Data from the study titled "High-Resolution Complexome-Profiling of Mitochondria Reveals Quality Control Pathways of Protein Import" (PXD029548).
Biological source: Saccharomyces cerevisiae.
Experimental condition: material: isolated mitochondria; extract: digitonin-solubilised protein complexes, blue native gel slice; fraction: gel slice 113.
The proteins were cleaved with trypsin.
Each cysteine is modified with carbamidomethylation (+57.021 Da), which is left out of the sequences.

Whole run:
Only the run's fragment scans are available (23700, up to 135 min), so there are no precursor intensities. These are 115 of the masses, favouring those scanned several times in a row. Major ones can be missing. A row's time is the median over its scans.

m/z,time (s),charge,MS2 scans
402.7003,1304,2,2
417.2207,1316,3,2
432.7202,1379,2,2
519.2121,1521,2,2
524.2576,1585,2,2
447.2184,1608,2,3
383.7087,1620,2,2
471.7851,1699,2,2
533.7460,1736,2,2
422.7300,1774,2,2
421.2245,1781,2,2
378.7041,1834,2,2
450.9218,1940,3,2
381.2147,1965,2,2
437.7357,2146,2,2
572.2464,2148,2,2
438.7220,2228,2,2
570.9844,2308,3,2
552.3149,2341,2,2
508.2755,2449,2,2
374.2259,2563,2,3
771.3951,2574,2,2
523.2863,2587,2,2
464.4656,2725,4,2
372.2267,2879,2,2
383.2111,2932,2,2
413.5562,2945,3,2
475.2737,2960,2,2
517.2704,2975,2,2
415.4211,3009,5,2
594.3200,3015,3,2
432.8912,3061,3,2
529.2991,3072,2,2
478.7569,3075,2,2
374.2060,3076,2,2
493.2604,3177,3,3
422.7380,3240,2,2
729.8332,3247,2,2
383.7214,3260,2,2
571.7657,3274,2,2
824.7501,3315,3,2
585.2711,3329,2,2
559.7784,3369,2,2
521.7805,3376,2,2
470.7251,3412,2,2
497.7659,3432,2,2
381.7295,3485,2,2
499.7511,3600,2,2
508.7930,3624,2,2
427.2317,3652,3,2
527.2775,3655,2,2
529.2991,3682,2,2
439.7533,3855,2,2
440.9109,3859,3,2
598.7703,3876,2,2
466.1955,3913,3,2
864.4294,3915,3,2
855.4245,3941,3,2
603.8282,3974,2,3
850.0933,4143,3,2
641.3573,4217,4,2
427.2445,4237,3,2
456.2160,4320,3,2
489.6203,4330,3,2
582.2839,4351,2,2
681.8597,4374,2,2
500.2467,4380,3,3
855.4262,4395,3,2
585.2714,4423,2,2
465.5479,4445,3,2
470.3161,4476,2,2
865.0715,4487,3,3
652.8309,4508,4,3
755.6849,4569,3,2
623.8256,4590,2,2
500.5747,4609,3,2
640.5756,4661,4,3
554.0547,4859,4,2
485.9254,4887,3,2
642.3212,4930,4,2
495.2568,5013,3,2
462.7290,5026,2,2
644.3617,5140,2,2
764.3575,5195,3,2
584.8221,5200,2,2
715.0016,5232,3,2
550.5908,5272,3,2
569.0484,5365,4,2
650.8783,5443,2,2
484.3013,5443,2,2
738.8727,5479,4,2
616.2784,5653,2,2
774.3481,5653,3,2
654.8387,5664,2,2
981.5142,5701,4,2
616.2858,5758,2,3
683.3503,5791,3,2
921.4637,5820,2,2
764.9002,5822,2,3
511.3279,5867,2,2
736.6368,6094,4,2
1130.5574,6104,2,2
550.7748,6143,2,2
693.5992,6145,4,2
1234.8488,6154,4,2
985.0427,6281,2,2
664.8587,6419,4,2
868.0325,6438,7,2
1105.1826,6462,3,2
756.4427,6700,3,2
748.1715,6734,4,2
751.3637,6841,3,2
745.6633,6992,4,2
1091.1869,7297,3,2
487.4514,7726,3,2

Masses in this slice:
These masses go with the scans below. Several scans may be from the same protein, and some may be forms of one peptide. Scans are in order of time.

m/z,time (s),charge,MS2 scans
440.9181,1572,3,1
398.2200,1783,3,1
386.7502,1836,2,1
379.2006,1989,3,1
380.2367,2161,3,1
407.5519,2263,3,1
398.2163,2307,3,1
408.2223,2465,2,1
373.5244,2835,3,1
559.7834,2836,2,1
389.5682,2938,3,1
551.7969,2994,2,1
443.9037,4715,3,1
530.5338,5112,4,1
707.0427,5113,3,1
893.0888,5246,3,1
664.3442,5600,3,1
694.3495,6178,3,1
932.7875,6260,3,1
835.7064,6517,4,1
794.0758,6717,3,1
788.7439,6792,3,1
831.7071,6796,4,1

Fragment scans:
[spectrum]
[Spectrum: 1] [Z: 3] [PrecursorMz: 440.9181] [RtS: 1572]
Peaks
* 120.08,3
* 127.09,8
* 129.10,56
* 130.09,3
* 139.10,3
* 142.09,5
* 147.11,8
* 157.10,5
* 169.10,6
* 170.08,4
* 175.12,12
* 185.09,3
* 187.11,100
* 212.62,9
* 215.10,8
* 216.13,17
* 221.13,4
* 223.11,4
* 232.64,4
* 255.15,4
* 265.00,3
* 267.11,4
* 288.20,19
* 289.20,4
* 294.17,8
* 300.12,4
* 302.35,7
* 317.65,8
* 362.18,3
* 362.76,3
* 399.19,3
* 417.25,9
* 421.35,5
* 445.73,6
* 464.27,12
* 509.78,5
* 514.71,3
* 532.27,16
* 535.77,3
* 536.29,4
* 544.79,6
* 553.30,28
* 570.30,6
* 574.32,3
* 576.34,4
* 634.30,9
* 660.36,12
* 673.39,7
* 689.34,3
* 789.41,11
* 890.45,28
Fragment matches: y1-18 = 129.10 | y1-17 = 130.09 | y1 = 147.11 | b4^2+ = 232.64 | b2 = 294.17 | b4 = 464.27 | y5 = 576.34 | y6 = 673.39
Leading candidate: RHLGPSPSDVKK
Reliability: 90%

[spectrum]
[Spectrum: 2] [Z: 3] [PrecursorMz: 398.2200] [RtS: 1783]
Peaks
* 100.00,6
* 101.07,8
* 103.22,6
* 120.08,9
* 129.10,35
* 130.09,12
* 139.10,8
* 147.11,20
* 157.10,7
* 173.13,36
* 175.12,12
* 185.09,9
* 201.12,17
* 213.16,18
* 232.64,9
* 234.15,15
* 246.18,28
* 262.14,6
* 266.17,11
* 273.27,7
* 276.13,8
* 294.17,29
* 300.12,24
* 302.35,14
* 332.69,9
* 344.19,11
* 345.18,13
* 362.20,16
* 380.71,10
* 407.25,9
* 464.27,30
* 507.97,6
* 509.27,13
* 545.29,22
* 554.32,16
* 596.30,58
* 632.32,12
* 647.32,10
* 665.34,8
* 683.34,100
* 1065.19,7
Relative to scan 1, the neutral mass is about 128.09 Da lighter. The peaks in common include that scan's b2, b4, b4^2+ and y1. Shifted by that mass: scan 1's y6 to 545.29 (y5 here).
Fragment matches: y1-18 = 129.10 | y1-17 = 130.09 | y1 = 147.11 | b4^2+ = 232.64 | y2 = 246.18 | a2 = 266.17 | b2 = 294.17 | internal-PSD = 300.12 | b3 = 407.25 | b4 = 464.27 | y5 = 545.29 | y6 = 632.32
Leading candidate: RHLGPSPSDVK
Reliability: 99%

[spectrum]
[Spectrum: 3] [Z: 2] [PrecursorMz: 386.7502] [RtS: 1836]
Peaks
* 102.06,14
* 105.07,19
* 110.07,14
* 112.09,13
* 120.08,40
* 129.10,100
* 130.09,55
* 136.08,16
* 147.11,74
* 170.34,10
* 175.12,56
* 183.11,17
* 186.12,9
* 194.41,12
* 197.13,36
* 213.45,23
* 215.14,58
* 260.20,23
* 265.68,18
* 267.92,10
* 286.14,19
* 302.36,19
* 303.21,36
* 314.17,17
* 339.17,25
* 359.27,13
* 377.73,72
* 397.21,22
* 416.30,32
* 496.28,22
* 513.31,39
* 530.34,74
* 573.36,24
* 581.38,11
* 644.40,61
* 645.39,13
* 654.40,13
Fragment matches: y1-18 = 129.10 | y1-17 = 130.09 | y1 = 147.11 | b2-17 = 183.11 | y2 = 260.20 | internal-AVD = 286.14 | internal-VDV = 314.17 | y3 = 359.27 | b4-17 = 397.21 | b5-17 = 496.28 | b5 = 513.31 | y5 = 573.36 | y6 = 644.40
Leading candidate: KAVDVLK
Reliability: 90%

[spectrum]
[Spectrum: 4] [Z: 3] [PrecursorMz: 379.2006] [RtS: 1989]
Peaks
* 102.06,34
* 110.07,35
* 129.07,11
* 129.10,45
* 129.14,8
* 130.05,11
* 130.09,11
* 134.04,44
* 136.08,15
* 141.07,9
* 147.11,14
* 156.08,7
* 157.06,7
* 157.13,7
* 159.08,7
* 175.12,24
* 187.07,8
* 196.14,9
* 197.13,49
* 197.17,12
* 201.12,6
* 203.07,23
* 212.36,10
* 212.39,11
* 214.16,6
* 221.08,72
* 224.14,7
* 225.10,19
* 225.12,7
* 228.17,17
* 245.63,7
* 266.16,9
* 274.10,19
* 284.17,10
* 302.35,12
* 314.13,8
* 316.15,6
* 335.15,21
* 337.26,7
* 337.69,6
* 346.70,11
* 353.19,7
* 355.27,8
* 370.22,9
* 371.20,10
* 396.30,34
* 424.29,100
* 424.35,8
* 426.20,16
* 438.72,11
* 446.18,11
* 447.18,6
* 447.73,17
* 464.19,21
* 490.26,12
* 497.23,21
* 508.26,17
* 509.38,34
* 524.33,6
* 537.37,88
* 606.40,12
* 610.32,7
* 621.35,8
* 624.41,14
Fragment matches: imm(H) = 110.07 | y1-18 = 129.10 | y1-17 = 130.09 | y1 = 147.11 | a2 = 214.16 | b2-18 = 224.14 | b2-17 = 225.12 | y4-18^2+ = 245.63 | y2-18 = 266.16 | internal-SDA = 274.10 | y2 = 284.17 | internal-LSD = 316.15 | y6-18^2+ = 337.69 | y6^2+ = 346.70 | y3-18 = 353.19 | y3 = 371.20 | b4-18 = 426.20 | y8-18^2+ = 438.72 | y8^2+ = 447.73 | y4-18 = 490.26 | b5-18 = 497.23 | y4 = 508.26 | b6-18 = 610.32 | y5 = 621.35
Leading candidate: QLSDALHSHK
Reliability: 99%

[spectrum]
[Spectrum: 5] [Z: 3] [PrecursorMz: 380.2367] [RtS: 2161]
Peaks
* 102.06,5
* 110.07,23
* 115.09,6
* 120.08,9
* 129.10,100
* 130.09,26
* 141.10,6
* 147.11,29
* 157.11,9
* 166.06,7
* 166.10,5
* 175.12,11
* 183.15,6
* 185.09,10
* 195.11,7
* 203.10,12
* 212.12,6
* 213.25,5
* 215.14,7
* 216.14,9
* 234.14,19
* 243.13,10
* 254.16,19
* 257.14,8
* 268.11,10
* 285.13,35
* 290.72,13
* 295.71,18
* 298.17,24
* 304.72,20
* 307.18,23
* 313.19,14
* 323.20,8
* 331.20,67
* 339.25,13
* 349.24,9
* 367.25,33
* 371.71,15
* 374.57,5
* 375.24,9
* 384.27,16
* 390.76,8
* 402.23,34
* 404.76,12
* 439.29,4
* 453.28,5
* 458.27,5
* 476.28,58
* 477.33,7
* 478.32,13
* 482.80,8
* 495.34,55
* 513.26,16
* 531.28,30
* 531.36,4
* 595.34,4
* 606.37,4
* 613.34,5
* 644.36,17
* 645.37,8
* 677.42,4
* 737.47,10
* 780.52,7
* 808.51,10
Fragment matches: imm(E) = 102.06 | y1-18 = 129.10 | y1-17 = 130.09 | y1 = 147.11 | y3^2+ = 166.10 | b3-18^2+ = 175.12 | internal-PS = 185.09 | internal-LE-28 = 215.14 | y2-18 = 216.14 | y2 = 234.14 | internal-LE = 243.13 | b2 = 254.16 | y5-18^2+ = 257.14 | b5-18^2+ = 295.71 | b5^2+ = 304.72 | y3-18 = 313.19 | y3 = 331.20 | a3 = 339.25 | b3-18 = 349.24 | b3 = 367.25 | prec-17^3+ = 374.57 | y4 = 402.23 | b7^2+ = 404.76 | b8^2+ = 453.28 | b4-18 = 477.33 | b4-17 = 478.32 | b4 = 495.34 | y5-18 = 513.26 | y5 = 531.28 | y6 = 644.36 | b6 = 737.47 | a7 = 780.52 | b7 = 808.51
Leading candidate: RPLKLEAPSK
Reliability: 99%

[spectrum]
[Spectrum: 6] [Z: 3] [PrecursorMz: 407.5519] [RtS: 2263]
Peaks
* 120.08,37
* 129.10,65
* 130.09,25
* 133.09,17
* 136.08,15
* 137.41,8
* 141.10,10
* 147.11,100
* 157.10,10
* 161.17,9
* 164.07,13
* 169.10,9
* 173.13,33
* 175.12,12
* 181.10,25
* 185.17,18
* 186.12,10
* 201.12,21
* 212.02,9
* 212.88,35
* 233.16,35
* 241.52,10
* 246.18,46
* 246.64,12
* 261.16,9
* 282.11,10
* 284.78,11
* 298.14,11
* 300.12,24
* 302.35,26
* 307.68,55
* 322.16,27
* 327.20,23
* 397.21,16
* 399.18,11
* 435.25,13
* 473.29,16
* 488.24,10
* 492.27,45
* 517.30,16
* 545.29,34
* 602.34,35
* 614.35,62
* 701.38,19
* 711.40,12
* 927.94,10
Compared with scan 2, this peptide measures about 28.00 Da heavier. The peaks in common include scan 2's y1, y2 and y5. Moved by the same mass, divided by the ion's charge: scan 2's b2 to 322.16, b3 to 435.25, b4 to 492.27, b4^2+ to 246.64.
Fragment matches: y1-18 = 129.10 | y1-17 = 130.09 | y1 = 147.11 | y2 = 246.18 | b4^2+ = 246.64 | internal-PSD-18 = 282.11 | internal-PSD = 300.12 | b2 = 322.16 | b3 = 435.25 | b4 = 492.27 | y5 = 545.29
Leading candidate: [Formyl]-RHLGPSPSDVK
Reliability: 80%

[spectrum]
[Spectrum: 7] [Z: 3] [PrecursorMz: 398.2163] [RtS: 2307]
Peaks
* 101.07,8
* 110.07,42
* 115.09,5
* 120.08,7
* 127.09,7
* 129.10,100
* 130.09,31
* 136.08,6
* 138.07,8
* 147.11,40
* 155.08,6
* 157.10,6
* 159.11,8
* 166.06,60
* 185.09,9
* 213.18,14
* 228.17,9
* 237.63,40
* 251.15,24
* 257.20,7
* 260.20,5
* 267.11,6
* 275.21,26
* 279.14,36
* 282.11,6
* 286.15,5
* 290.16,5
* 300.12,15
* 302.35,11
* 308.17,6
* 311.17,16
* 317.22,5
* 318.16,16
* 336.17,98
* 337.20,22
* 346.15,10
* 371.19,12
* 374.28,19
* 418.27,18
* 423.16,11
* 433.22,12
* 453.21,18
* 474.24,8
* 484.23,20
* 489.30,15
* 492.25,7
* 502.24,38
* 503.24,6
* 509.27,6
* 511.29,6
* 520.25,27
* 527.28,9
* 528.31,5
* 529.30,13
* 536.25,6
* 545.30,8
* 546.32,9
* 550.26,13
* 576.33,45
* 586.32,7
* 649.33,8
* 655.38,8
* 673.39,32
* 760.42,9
Against scan 1, this peptide measures about 128.11 Da lighter. Recurring here: that scan's y1, y5 and y6. Shifted by that mass: that scan's b2 to 166.06 (b1 here), b4 to 336.17 (b3 here).
Fragment matches: imm(H) = 110.07 | internal-GP-28 = 127.09 | y1-18 = 129.10 | y1-17 = 130.09 | a1 = 138.07 | y1 = 147.11 | internal-GP = 155.08 | internal-PS-28 = 157.10 | b1 = 166.06 | internal-PS = 185.09 | internal-VK = 228.17 | a2 = 251.15 | y2-18 = 257.20 | y2 = 275.21 | b2 = 279.14 | internal-PSD-18 = 282.11 | internal-PSD = 300.12 | a3 = 308.17 | b3-18 = 318.16 | b3 = 336.17 | y6^2+ = 337.20 | y3 = 374.28 | b4 = 433.22 | y4 = 489.30 | a5 = 492.25 | b5-18 = 502.24 | b5 = 520.25 | internal-PSDVK = 527.28 | y5 = 576.33 | y6-18 = 655.38 | y6 = 673.39 | y7 = 760.42
Leading candidate: [Formyl]-HLGPSPSDVKK
Reliability: 85%

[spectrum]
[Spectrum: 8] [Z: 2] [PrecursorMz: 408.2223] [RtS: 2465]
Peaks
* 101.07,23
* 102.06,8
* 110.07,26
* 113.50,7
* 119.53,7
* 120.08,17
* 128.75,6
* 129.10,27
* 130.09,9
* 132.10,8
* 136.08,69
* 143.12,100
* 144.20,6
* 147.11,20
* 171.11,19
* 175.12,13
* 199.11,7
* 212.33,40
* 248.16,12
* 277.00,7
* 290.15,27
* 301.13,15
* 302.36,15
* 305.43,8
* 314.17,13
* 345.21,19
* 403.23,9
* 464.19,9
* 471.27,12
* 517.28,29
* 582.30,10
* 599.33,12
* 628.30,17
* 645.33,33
Fragment matches: imm(Q) = 101.07 | a2 = 143.12 | b2 = 171.11 | y1 = 175.12 | y2 = 290.15 | y5-18^2+ = 314.17 | y3 = 403.23 | y4 = 517.28 | y5-17 = 628.30 | y5 = 645.33
Leading candidate: GLQNIS[Formyl]R
Reliability: 90%

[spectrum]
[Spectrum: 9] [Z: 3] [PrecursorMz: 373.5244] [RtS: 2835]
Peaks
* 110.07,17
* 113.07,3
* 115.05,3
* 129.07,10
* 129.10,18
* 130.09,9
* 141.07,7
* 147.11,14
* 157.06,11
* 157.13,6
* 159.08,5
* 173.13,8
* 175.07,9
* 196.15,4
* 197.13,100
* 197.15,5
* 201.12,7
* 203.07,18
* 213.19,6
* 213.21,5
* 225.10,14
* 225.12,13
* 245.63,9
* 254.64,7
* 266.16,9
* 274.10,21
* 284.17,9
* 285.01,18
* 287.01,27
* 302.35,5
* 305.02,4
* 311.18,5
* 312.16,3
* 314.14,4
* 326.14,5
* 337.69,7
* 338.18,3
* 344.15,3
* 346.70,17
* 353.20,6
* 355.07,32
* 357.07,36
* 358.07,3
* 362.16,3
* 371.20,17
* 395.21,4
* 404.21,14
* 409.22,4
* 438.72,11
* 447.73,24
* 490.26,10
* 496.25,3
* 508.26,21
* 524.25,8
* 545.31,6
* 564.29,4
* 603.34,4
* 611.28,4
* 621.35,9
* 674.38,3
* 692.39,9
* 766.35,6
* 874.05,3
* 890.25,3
Against scan 4, the neutral mass is about 17.03 Da lighter. Recurring here: scan 4's y1, y2, y3, y4, y5, y6^2+ and y8^2+.
Fragment matches: imm(H) = 110.07 | y1-18 = 129.10 | y1-17 = 130.09 | y1 = 147.11 | internal-LS-28 = 173.13 | internal-SD-28 = 175.07 | a2 = 197.13 | internal-LS = 201.12 | internal-SD = 203.07 | internal-HS = 225.10 | b2 = 225.12 | y4-18^2+ = 245.63 | y4^2+ = 254.64 | y2-18 = 266.16 | internal-SDA = 274.10 | y2 = 284.17 | y5^2+ = 311.18 | b3 = 312.16 | y6-18^2+ = 337.69 | y6-17^2+ = 338.18 | internal-HSH-18 = 344.15 | y6^2+ = 346.70 | y3-18 = 353.20 | internal-HSH = 362.16 | y3 = 371.20 | y7-18^2+ = 395.21 | y7^2+ = 404.21 | internal-ALHS = 409.22 | y8-18^2+ = 438.72 | y8^2+ = 447.73 | y4-18 = 490.26 | y4 = 508.26 | y5-18 = 603.34 | y5 = 621.35 | y6-18 = 674.38 | y6 = 692.39
Leading candidate: [Gln->pyro-Glu]-QLSDALHSHK
Reliability: 99%

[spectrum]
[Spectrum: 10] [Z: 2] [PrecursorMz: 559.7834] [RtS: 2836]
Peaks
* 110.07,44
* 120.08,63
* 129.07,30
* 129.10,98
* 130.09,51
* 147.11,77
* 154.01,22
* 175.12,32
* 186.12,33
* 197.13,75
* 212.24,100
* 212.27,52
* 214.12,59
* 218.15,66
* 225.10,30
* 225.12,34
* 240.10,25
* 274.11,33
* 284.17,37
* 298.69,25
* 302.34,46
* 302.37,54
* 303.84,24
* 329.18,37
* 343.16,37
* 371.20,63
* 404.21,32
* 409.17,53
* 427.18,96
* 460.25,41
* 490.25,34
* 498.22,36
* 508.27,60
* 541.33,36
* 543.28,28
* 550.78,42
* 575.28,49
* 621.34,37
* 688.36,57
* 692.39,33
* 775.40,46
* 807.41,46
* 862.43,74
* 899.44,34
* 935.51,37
Same neutral mass as scan 9, in a different charge state and at about the same time. Shared peaks include that scan's b2, y1, y2, y3, y4, y5, y6 and y7^2+.
Fragment matches: imm(H) = 110.07 | y1-18 = 129.10 | y1-17 = 130.09 | y1 = 147.11 | a2 = 197.13 | internal-HS = 225.10 | b2 = 225.12 | internal-SDA = 274.11 | y2 = 284.17 | y3 = 371.20 | y7^2+ = 404.21 | b4-18 = 409.17 | b4 = 427.18 | y4-18 = 490.25 | b5 = 498.22 | y4 = 508.27 | prec-18^2+ = 550.78 | y5 = 621.34 | y6 = 692.39 | y7 = 807.41
Leading candidate: [Gln->pyro-Glu]-QLSDALHSHK
Reliability: 99%

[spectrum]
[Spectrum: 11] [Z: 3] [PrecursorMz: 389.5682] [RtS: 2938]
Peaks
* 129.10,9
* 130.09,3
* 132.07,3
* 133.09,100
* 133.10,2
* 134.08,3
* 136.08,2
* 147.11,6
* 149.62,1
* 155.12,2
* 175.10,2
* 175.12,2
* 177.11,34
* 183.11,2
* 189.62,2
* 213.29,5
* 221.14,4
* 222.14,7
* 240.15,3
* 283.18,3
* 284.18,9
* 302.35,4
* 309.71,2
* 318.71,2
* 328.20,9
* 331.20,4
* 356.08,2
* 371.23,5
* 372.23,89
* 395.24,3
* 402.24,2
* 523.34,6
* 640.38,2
Fragment matches: y1-18 = 129.10 | y1-17 = 130.09 | y1 = 147.11 | b5-18^2+ = 309.71 | b5^2+ = 318.71 | y9^3+ = 328.20 | y3 = 331.20 | b3 = 395.24 | y4 = 402.24 | b4 = 523.34
Leading candidate: [Formyl]-RPLKLEAPSK
Reliability: 35%

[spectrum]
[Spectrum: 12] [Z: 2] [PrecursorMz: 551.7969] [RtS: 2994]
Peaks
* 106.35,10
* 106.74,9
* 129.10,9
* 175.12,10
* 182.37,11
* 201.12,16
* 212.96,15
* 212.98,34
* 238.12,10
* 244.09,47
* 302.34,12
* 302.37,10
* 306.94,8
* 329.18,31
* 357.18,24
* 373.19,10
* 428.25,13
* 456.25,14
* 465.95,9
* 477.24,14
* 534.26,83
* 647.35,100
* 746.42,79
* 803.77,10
Fragment matches: y1 = 175.12 | b3 = 244.09 | a4 = 329.18 | b4 = 357.18 | a5 = 428.25 | b5 = 456.25 | y4 = 477.24 | y5 = 534.26 | y6 = 647.35 | y7 = 746.42
Leading candidate: GADIVLGSSQR
Reliability: 99%

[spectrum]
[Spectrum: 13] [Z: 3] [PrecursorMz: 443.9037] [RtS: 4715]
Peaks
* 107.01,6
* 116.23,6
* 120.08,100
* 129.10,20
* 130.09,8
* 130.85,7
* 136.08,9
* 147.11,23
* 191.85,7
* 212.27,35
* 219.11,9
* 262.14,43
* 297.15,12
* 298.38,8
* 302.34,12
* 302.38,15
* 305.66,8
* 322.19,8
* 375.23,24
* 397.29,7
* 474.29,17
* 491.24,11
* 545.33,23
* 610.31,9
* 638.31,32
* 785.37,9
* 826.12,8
Fragment matches: imm(F) = 120.08 | y1-18 = 129.10 | y1-17 = 130.09 | y1 = 147.11 | internal-AF = 219.11 | y2 = 262.14 | y3 = 375.23 | y4 = 474.29 | b6 = 491.24 | y5 = 545.33 | a7 = 610.31 | b7 = 638.31 | b8 = 785.37
Leading candidate: GGPHAAFFAVIDK
Reliability: 99%

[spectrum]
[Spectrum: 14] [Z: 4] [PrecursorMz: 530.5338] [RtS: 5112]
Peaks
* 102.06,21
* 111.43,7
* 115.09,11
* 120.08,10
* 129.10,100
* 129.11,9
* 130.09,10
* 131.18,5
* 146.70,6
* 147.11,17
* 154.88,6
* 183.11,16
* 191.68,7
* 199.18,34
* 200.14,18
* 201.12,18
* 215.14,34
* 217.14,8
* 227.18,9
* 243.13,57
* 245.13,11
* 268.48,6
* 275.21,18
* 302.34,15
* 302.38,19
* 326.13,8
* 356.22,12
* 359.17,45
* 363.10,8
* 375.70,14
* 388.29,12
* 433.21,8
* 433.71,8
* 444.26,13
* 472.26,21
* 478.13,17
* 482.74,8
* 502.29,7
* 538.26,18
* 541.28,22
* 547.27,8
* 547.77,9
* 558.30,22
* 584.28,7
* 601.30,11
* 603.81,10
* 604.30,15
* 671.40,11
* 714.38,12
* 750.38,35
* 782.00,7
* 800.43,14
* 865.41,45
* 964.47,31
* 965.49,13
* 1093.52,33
Fragment matches: imm(E) = 102.06 | imm(F) = 120.08 | y1-18 = 129.10 | y1-17 = 130.09 | y1 = 147.11 | b2-17 = 183.11 | internal-II-28 = 199.18 | b2 = 200.14 | internal-IE-28 = 215.14 | internal-PF-28 = 217.14 | internal-II = 227.18 | internal-IE = 243.13 | internal-PF = 245.13 | y2 = 275.21 | internal-IEI = 356.22 | internal-PFN = 359.17 | internal-DCS = 363.10 | y6^2+ = 375.70 | y3 = 388.29 | y7^2+ = 433.21 | b4 = 444.26 | internal-PFNI = 472.26 | internal-DCSD = 478.13 | y8^2+ = 482.74 | y9-18^2+ = 538.26 | b5-17 = 541.28 | y9^2+ = 547.27 | y9^2+ isotope = 547.77 | b5 = 558.30 | internal-PFNIE = 601.30 | y10^2+ = 603.81 | b6 = 671.40 | internal-PFNIEI = 714.38 | y6 = 750.38 | b7 = 800.43 | y7 = 865.41 | y8 = 964.47 | y9 = 1093.52
Leading candidate: AKPFNIEIIEVDCSDIKK
Reliability: 99%

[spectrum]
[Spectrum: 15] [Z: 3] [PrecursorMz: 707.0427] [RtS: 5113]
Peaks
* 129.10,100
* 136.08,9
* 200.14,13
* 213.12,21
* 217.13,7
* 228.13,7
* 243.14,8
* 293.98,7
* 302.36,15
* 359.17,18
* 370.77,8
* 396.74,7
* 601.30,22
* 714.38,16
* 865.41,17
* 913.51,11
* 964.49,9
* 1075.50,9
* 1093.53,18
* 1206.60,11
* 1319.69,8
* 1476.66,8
Same neutral mass as scan 14, in a different charge state and at about the same time. Recurring here: scan 14's b2, y7, y8 and y9.
Fragment matches: y1-18 = 129.10 | b2 = 200.14 | internal-PFN = 359.17 | internal-PFNIE = 601.30 | internal-PFNIEI = 714.38 | y7 = 865.41 | b8 = 913.51 | y8 = 964.49 | y9-18 = 1075.50 | y9 = 1093.53 | y10 = 1206.60 | y11 = 1319.69
Leading candidate: AKPFNIEIIEVDCSDIKK
Reliability: 90%

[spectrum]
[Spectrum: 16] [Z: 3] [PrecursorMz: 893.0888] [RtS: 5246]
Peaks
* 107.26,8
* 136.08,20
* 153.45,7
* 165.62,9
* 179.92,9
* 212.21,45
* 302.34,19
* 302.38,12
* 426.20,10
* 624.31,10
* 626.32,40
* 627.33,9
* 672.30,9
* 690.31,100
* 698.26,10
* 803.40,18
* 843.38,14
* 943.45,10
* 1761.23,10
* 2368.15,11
Fragment matches: imm(Y) = 136.08 | b4 = 426.20 | y6-64 = 626.32 | y6-18 = 672.30 | y6 = 690.31 | y7 = 803.40 | b8 = 843.38
Leading candidate: NPDVSGCLVQYPATDGSILPPDSM[Oxidation]K
Reliability: 60%

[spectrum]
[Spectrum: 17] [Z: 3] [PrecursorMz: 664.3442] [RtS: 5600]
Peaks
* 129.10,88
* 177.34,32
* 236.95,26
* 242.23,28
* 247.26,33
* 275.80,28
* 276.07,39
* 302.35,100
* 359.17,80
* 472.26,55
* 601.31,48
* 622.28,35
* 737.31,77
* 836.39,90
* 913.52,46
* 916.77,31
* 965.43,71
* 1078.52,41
Against scan 14, this peptide measures about 128.10 Da lighter. Shifted by that mass: scan 14's y6 to 622.28 (y5 here), y7 to 737.31 (y6 here), y8 to 836.39 (y7 here), y9 to 965.43 (y8 here).
Fragment matches: y1-18 = 129.10 | internal-PFNI = 472.26 | internal-PFNIE = 601.31 | y5 = 622.28 | y6 = 737.31 | y7 = 836.39 | b8 = 913.52 | y8 = 965.43 | y9 = 1078.52
Leading candidate: AKPFNIEIIEVDCSDIK
Reliability: 90%

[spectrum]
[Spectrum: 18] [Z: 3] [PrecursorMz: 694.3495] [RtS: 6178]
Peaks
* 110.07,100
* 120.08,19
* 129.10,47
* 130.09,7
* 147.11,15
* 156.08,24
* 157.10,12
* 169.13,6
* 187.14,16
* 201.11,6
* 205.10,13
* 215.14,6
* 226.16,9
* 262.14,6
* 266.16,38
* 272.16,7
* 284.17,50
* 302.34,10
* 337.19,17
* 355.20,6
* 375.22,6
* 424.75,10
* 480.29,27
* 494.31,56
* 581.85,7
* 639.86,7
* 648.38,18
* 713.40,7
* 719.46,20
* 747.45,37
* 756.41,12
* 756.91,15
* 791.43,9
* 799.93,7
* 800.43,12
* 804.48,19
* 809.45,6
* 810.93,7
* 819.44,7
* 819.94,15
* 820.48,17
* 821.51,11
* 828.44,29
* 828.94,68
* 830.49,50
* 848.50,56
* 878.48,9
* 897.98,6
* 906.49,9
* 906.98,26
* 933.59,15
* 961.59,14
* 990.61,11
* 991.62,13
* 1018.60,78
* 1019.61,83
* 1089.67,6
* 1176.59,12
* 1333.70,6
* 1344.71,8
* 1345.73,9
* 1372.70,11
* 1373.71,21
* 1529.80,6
Compared with scan 13, this peptide measures about 751.34 Da heavier. Shared peaks include that scan's y1, y2 and y3.
Fragment matches: imm(H) = 110.07 | imm(F) = 120.08 | y1-18 = 129.10 | y1-17 = 130.09 | y1 = 147.11 | b2 = 205.10 | y2 = 262.14 | y3 = 375.22
Leading candidate: FGVPMGYGGPHAAFFAVIDK
Reliability: 60%

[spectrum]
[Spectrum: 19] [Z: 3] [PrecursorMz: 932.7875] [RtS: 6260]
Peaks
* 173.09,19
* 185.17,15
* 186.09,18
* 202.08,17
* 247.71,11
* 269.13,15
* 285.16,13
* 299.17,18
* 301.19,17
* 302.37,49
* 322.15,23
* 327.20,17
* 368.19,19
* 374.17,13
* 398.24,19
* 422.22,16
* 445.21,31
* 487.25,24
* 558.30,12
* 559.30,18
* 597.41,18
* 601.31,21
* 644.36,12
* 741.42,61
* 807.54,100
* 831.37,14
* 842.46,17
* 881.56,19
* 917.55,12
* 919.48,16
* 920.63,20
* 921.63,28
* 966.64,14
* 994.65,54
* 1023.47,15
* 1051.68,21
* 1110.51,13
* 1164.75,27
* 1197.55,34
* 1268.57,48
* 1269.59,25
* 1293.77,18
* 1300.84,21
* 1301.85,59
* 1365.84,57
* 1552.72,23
Fragment matches: b2 = 173.09 | y3 = 301.19 | b4 = 374.17 | b5 = 487.25 | y5 = 601.31 | y8 = 1023.47 | y9 = 1110.51 | y10 = 1197.55 | y11 = 1268.57 | y14 = 1552.72
Leading candidate: ATSNICTAQALLANVASSYCVYHGPK
Reliability: 90%

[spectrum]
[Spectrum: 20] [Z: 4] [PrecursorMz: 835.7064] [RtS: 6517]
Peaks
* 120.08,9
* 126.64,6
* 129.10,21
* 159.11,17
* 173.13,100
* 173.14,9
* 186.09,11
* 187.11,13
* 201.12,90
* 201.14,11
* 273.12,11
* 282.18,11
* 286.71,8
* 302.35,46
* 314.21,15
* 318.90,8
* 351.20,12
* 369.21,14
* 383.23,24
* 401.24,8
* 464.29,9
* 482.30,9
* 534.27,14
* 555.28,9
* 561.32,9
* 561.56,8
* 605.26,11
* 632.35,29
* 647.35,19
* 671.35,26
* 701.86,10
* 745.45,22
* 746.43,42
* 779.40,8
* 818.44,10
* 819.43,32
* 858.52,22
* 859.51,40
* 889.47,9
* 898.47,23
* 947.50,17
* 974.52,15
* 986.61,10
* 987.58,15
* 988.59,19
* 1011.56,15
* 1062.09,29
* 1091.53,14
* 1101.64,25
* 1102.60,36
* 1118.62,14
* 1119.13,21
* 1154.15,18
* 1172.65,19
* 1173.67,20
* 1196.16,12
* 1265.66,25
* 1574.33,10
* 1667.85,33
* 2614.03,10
Fragment matches: internal-SV-28 = 159.11 | a2 = 173.13 | internal-SV = 187.11 | b2 = 201.12 | b3 = 314.21 | b4-18 = 383.23 | b4 = 401.24 | b5-18 = 482.30 | y5 = 534.27 | y6 = 647.35 | y13^2+ = 701.86 | y8 = 859.51 | y17-18^2+ = 889.47 | y17^2+ = 898.47 | y27^3+ = 947.50 | y9 = 974.52 | y19^2+ = 1011.56 | y20^2+ = 1062.09 | y11 = 1102.60 | y21^2+ = 1118.62 | y21^2+ isotope = 1119.13 | y22^2+ = 1154.15 | y12 = 1265.66 | b31-18^2+ = 1574.33 | y16 = 1667.85
Leading candidate: SLLSVASDLM[Oxidation]ALTLLKPPAHYGADIVLGSSQR
Reliability: 99%

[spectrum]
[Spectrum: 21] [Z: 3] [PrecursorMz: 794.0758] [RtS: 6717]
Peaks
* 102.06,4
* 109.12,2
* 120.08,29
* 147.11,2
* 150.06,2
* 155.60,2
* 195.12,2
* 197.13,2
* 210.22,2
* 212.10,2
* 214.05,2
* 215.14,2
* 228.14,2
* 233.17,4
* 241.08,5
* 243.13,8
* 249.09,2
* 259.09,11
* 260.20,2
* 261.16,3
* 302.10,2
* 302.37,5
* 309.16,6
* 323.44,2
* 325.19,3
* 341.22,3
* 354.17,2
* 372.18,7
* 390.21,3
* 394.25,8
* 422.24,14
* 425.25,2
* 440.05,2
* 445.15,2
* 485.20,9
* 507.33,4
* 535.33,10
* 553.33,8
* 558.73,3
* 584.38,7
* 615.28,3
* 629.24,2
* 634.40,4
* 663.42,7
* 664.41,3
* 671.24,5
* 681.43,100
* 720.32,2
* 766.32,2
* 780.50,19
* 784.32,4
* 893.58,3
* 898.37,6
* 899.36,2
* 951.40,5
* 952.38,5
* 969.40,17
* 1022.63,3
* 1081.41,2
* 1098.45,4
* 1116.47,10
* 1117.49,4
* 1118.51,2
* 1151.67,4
Fragment matches: imm(E) = 102.06 | imm(F) = 120.08 | y1 = 147.11 | internal-VP = 197.13 | internal-PN = 212.10 | internal-IE-28 = 215.14 | internal-LN = 228.14 | internal-FI-28 = 233.17 | internal-EE-18 = 241.08 | internal-IE = 243.13 | b2 = 249.09 | internal-EE = 259.09 | y2 = 260.20 | internal-FI = 261.16 | internal-PPN = 309.16 | internal-PNI = 325.19 | y6^2+ = 341.22 | internal-PPNI = 422.24 | internal-PPNIL = 535.33 | y5 = 584.38 | y6-17 = 664.41 | b6 = 671.24 | y6 = 681.43 | b7-64 = 720.32 | b7-18 = 766.32 | y7 = 780.50 | b7 = 784.32 | y8 = 893.58 | b8 = 898.37 | b9-18 = 951.40 | b9-17 = 952.38 | b9 = 969.40 | y9 = 1022.63 | b10-18 = 1098.45 | b10 = 1116.47 | y10 = 1151.67
Leading candidate: TM[Oxidation]GYSDLNAFIEELVPPNILK
Reliability: 99%

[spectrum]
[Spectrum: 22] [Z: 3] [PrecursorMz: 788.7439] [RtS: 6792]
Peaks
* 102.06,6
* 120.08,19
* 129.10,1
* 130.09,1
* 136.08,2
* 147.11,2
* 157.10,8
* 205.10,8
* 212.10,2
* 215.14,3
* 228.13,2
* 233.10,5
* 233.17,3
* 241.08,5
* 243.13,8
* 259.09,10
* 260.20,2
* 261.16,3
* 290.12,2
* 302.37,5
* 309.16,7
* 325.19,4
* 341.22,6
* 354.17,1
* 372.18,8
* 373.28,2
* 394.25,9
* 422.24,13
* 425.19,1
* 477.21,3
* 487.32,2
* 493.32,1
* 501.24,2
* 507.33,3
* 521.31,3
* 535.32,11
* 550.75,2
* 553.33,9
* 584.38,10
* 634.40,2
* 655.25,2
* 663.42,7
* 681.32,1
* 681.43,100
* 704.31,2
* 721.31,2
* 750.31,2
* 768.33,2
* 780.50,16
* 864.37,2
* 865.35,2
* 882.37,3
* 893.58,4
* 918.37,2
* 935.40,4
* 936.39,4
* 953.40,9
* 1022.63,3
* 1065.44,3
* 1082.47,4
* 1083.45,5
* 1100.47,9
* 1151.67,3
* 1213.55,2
Against scan 21, the neutral mass is about 16.00 Da lighter. Recurring here: that scan's y2, y5, y6, y6^2+, y7, y8, y9 and y10. Moved by the same mass: that scan's b2 to 233.10, b6 to 655.25, b7 to 768.33, b8 to 882.37, b9 to 953.40.
Fragment matches: imm(E) = 102.06 | imm(F) = 120.08 | y1-18 = 129.10 | y1-17 = 130.09 | imm(Y) = 136.08 | y1 = 147.11 | a2 = 205.10 | internal-PN = 212.10 | internal-IE-28 = 215.14 | internal-LN = 228.13 | b2 = 233.10 | internal-FI-28 = 233.17 | internal-EE-18 = 241.08 | internal-IE = 243.13 | internal-EE = 259.09 | y2 = 260.20 | internal-FI = 261.16 | b3 = 290.12 | internal-PPN = 309.16 | internal-PNI = 325.19 | y6^2+ = 341.22 | internal-IEE-18 = 354.17 | internal-IEE = 372.18 | y3 = 373.28 | internal-PPNI = 422.24 | y4 = 487.32 | internal-PPNIL = 535.32 | y5 = 584.38 | b6 = 655.25 | y6 = 681.43 | b7-18 = 750.31 | b7 = 768.33 | y7 = 780.50 | b8-18 = 864.37 | b8-17 = 865.35 | b8 = 882.37 | y8 = 893.58 | b9-18 = 935.40 | b9-17 = 936.39 | b9 = 953.40 | y9 = 1022.63 | b10-18 = 1082.47 | b10-17 = 1083.45 | b10 = 1100.47 | y10 = 1151.67 | b11 = 1213.55
Leading candidate: TMGYSDLNAFIEELVPPNILK
Reliability: 99%

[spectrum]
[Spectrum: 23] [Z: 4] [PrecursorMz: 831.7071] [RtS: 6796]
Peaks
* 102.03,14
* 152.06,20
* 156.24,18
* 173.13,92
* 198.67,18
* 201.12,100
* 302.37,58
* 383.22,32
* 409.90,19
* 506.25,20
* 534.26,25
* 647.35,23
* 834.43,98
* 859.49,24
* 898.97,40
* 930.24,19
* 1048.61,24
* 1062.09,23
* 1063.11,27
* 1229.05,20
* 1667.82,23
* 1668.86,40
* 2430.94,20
Compared with scan 20, the neutral mass is about 16.00 Da lighter. Recurring here: that scan's b2, y5, y6, y8, y16 and y20^2+.
Fragment matches: a2 = 173.13 | b2 = 201.12 | b4-18 = 383.22 | y5 = 534.26 | y6 = 647.35 | y16^2+ = 834.43 | y8 = 859.49 | y20^2+ = 1062.09 | y16 = 1667.82
Leading candidate: SLLSVASDLMALTLLKPPAHYGADIVLGSSQR
Reliability: 60%

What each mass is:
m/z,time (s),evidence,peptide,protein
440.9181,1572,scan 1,RHLGPSPSDVKK,GCV2
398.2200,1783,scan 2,RHLGPSPSDVK,GCV2
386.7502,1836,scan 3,KAVDVLK,GCV2
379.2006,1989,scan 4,QLSDALHSHK,GCV2
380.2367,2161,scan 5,RPLKLEAPSK,GCV2
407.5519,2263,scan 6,[Formyl]-RHLGPSPSDVK (uncertain),"GCV2, if the peptide is right"
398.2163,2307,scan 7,[Formyl]-HLGPSPSDVKK,GCV2
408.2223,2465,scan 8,GLQNIS[Formyl]R,GCV2
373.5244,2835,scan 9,[Gln->pyro-Glu]-QLSDALHSHK,GCV2
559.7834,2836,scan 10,[Gln->pyro-Glu]-QLSDALHSHK,GCV2
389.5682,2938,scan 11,[Formyl]-RPLKLEAPSK (only a guess),"GCV2, if the peptide is right"
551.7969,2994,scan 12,GADIVLGSSQR,GCV2
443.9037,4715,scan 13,GGPHAAFFAVIDK,GCV2
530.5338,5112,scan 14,AKPFNIEIIEVDCSDIKK,GCV2
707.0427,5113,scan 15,AKPFNIEIIEVDCSDIKK,GCV2
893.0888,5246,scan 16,NPDVSGCLVQYPATDGSILPPDSM[Oxidation]K (uncertain),"GCV2, if the peptide is right"
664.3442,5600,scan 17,AKPFNIEIIEVDCSDIK,GCV2
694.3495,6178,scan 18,FGVPMGYGGPHAAFFAVIDK (uncertain),"GCV2, if the peptide is right"
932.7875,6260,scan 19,ATSNICTAQALLANVASSYCVYHGPK,GCV2
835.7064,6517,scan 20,SLLSVASDLM[Oxidation]ALTLLKPPAHYGADIVLGSSQR,GCV2
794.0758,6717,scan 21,TM[Oxidation]GYSDLNAFIEELVPPNILK,GCV2
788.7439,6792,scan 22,TMGYSDLNAFIEELVPPNILK,GCV2
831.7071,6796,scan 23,SLLSVASDLMALTLLKPPAHYGADIVLGSSQR (uncertain),"GCV2, if the peptide is right"

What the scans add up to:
- Scans 1, 2, 3, 4, 5, 7, 8, 9, 10, 12, 13, 14, 15, 17, 19, 20, 21 and 22: 14 peptides of Glycine dehydrogenase (decarboxylating), mitochondrial (GCV2, P49095). These scans cover residues 70-81, 85-105, 107-116, 247-270, 296-337, 345-357 and 395-427 of its 1034 residues. Scans 6, 11, 16, 18 and 23 may belong here too.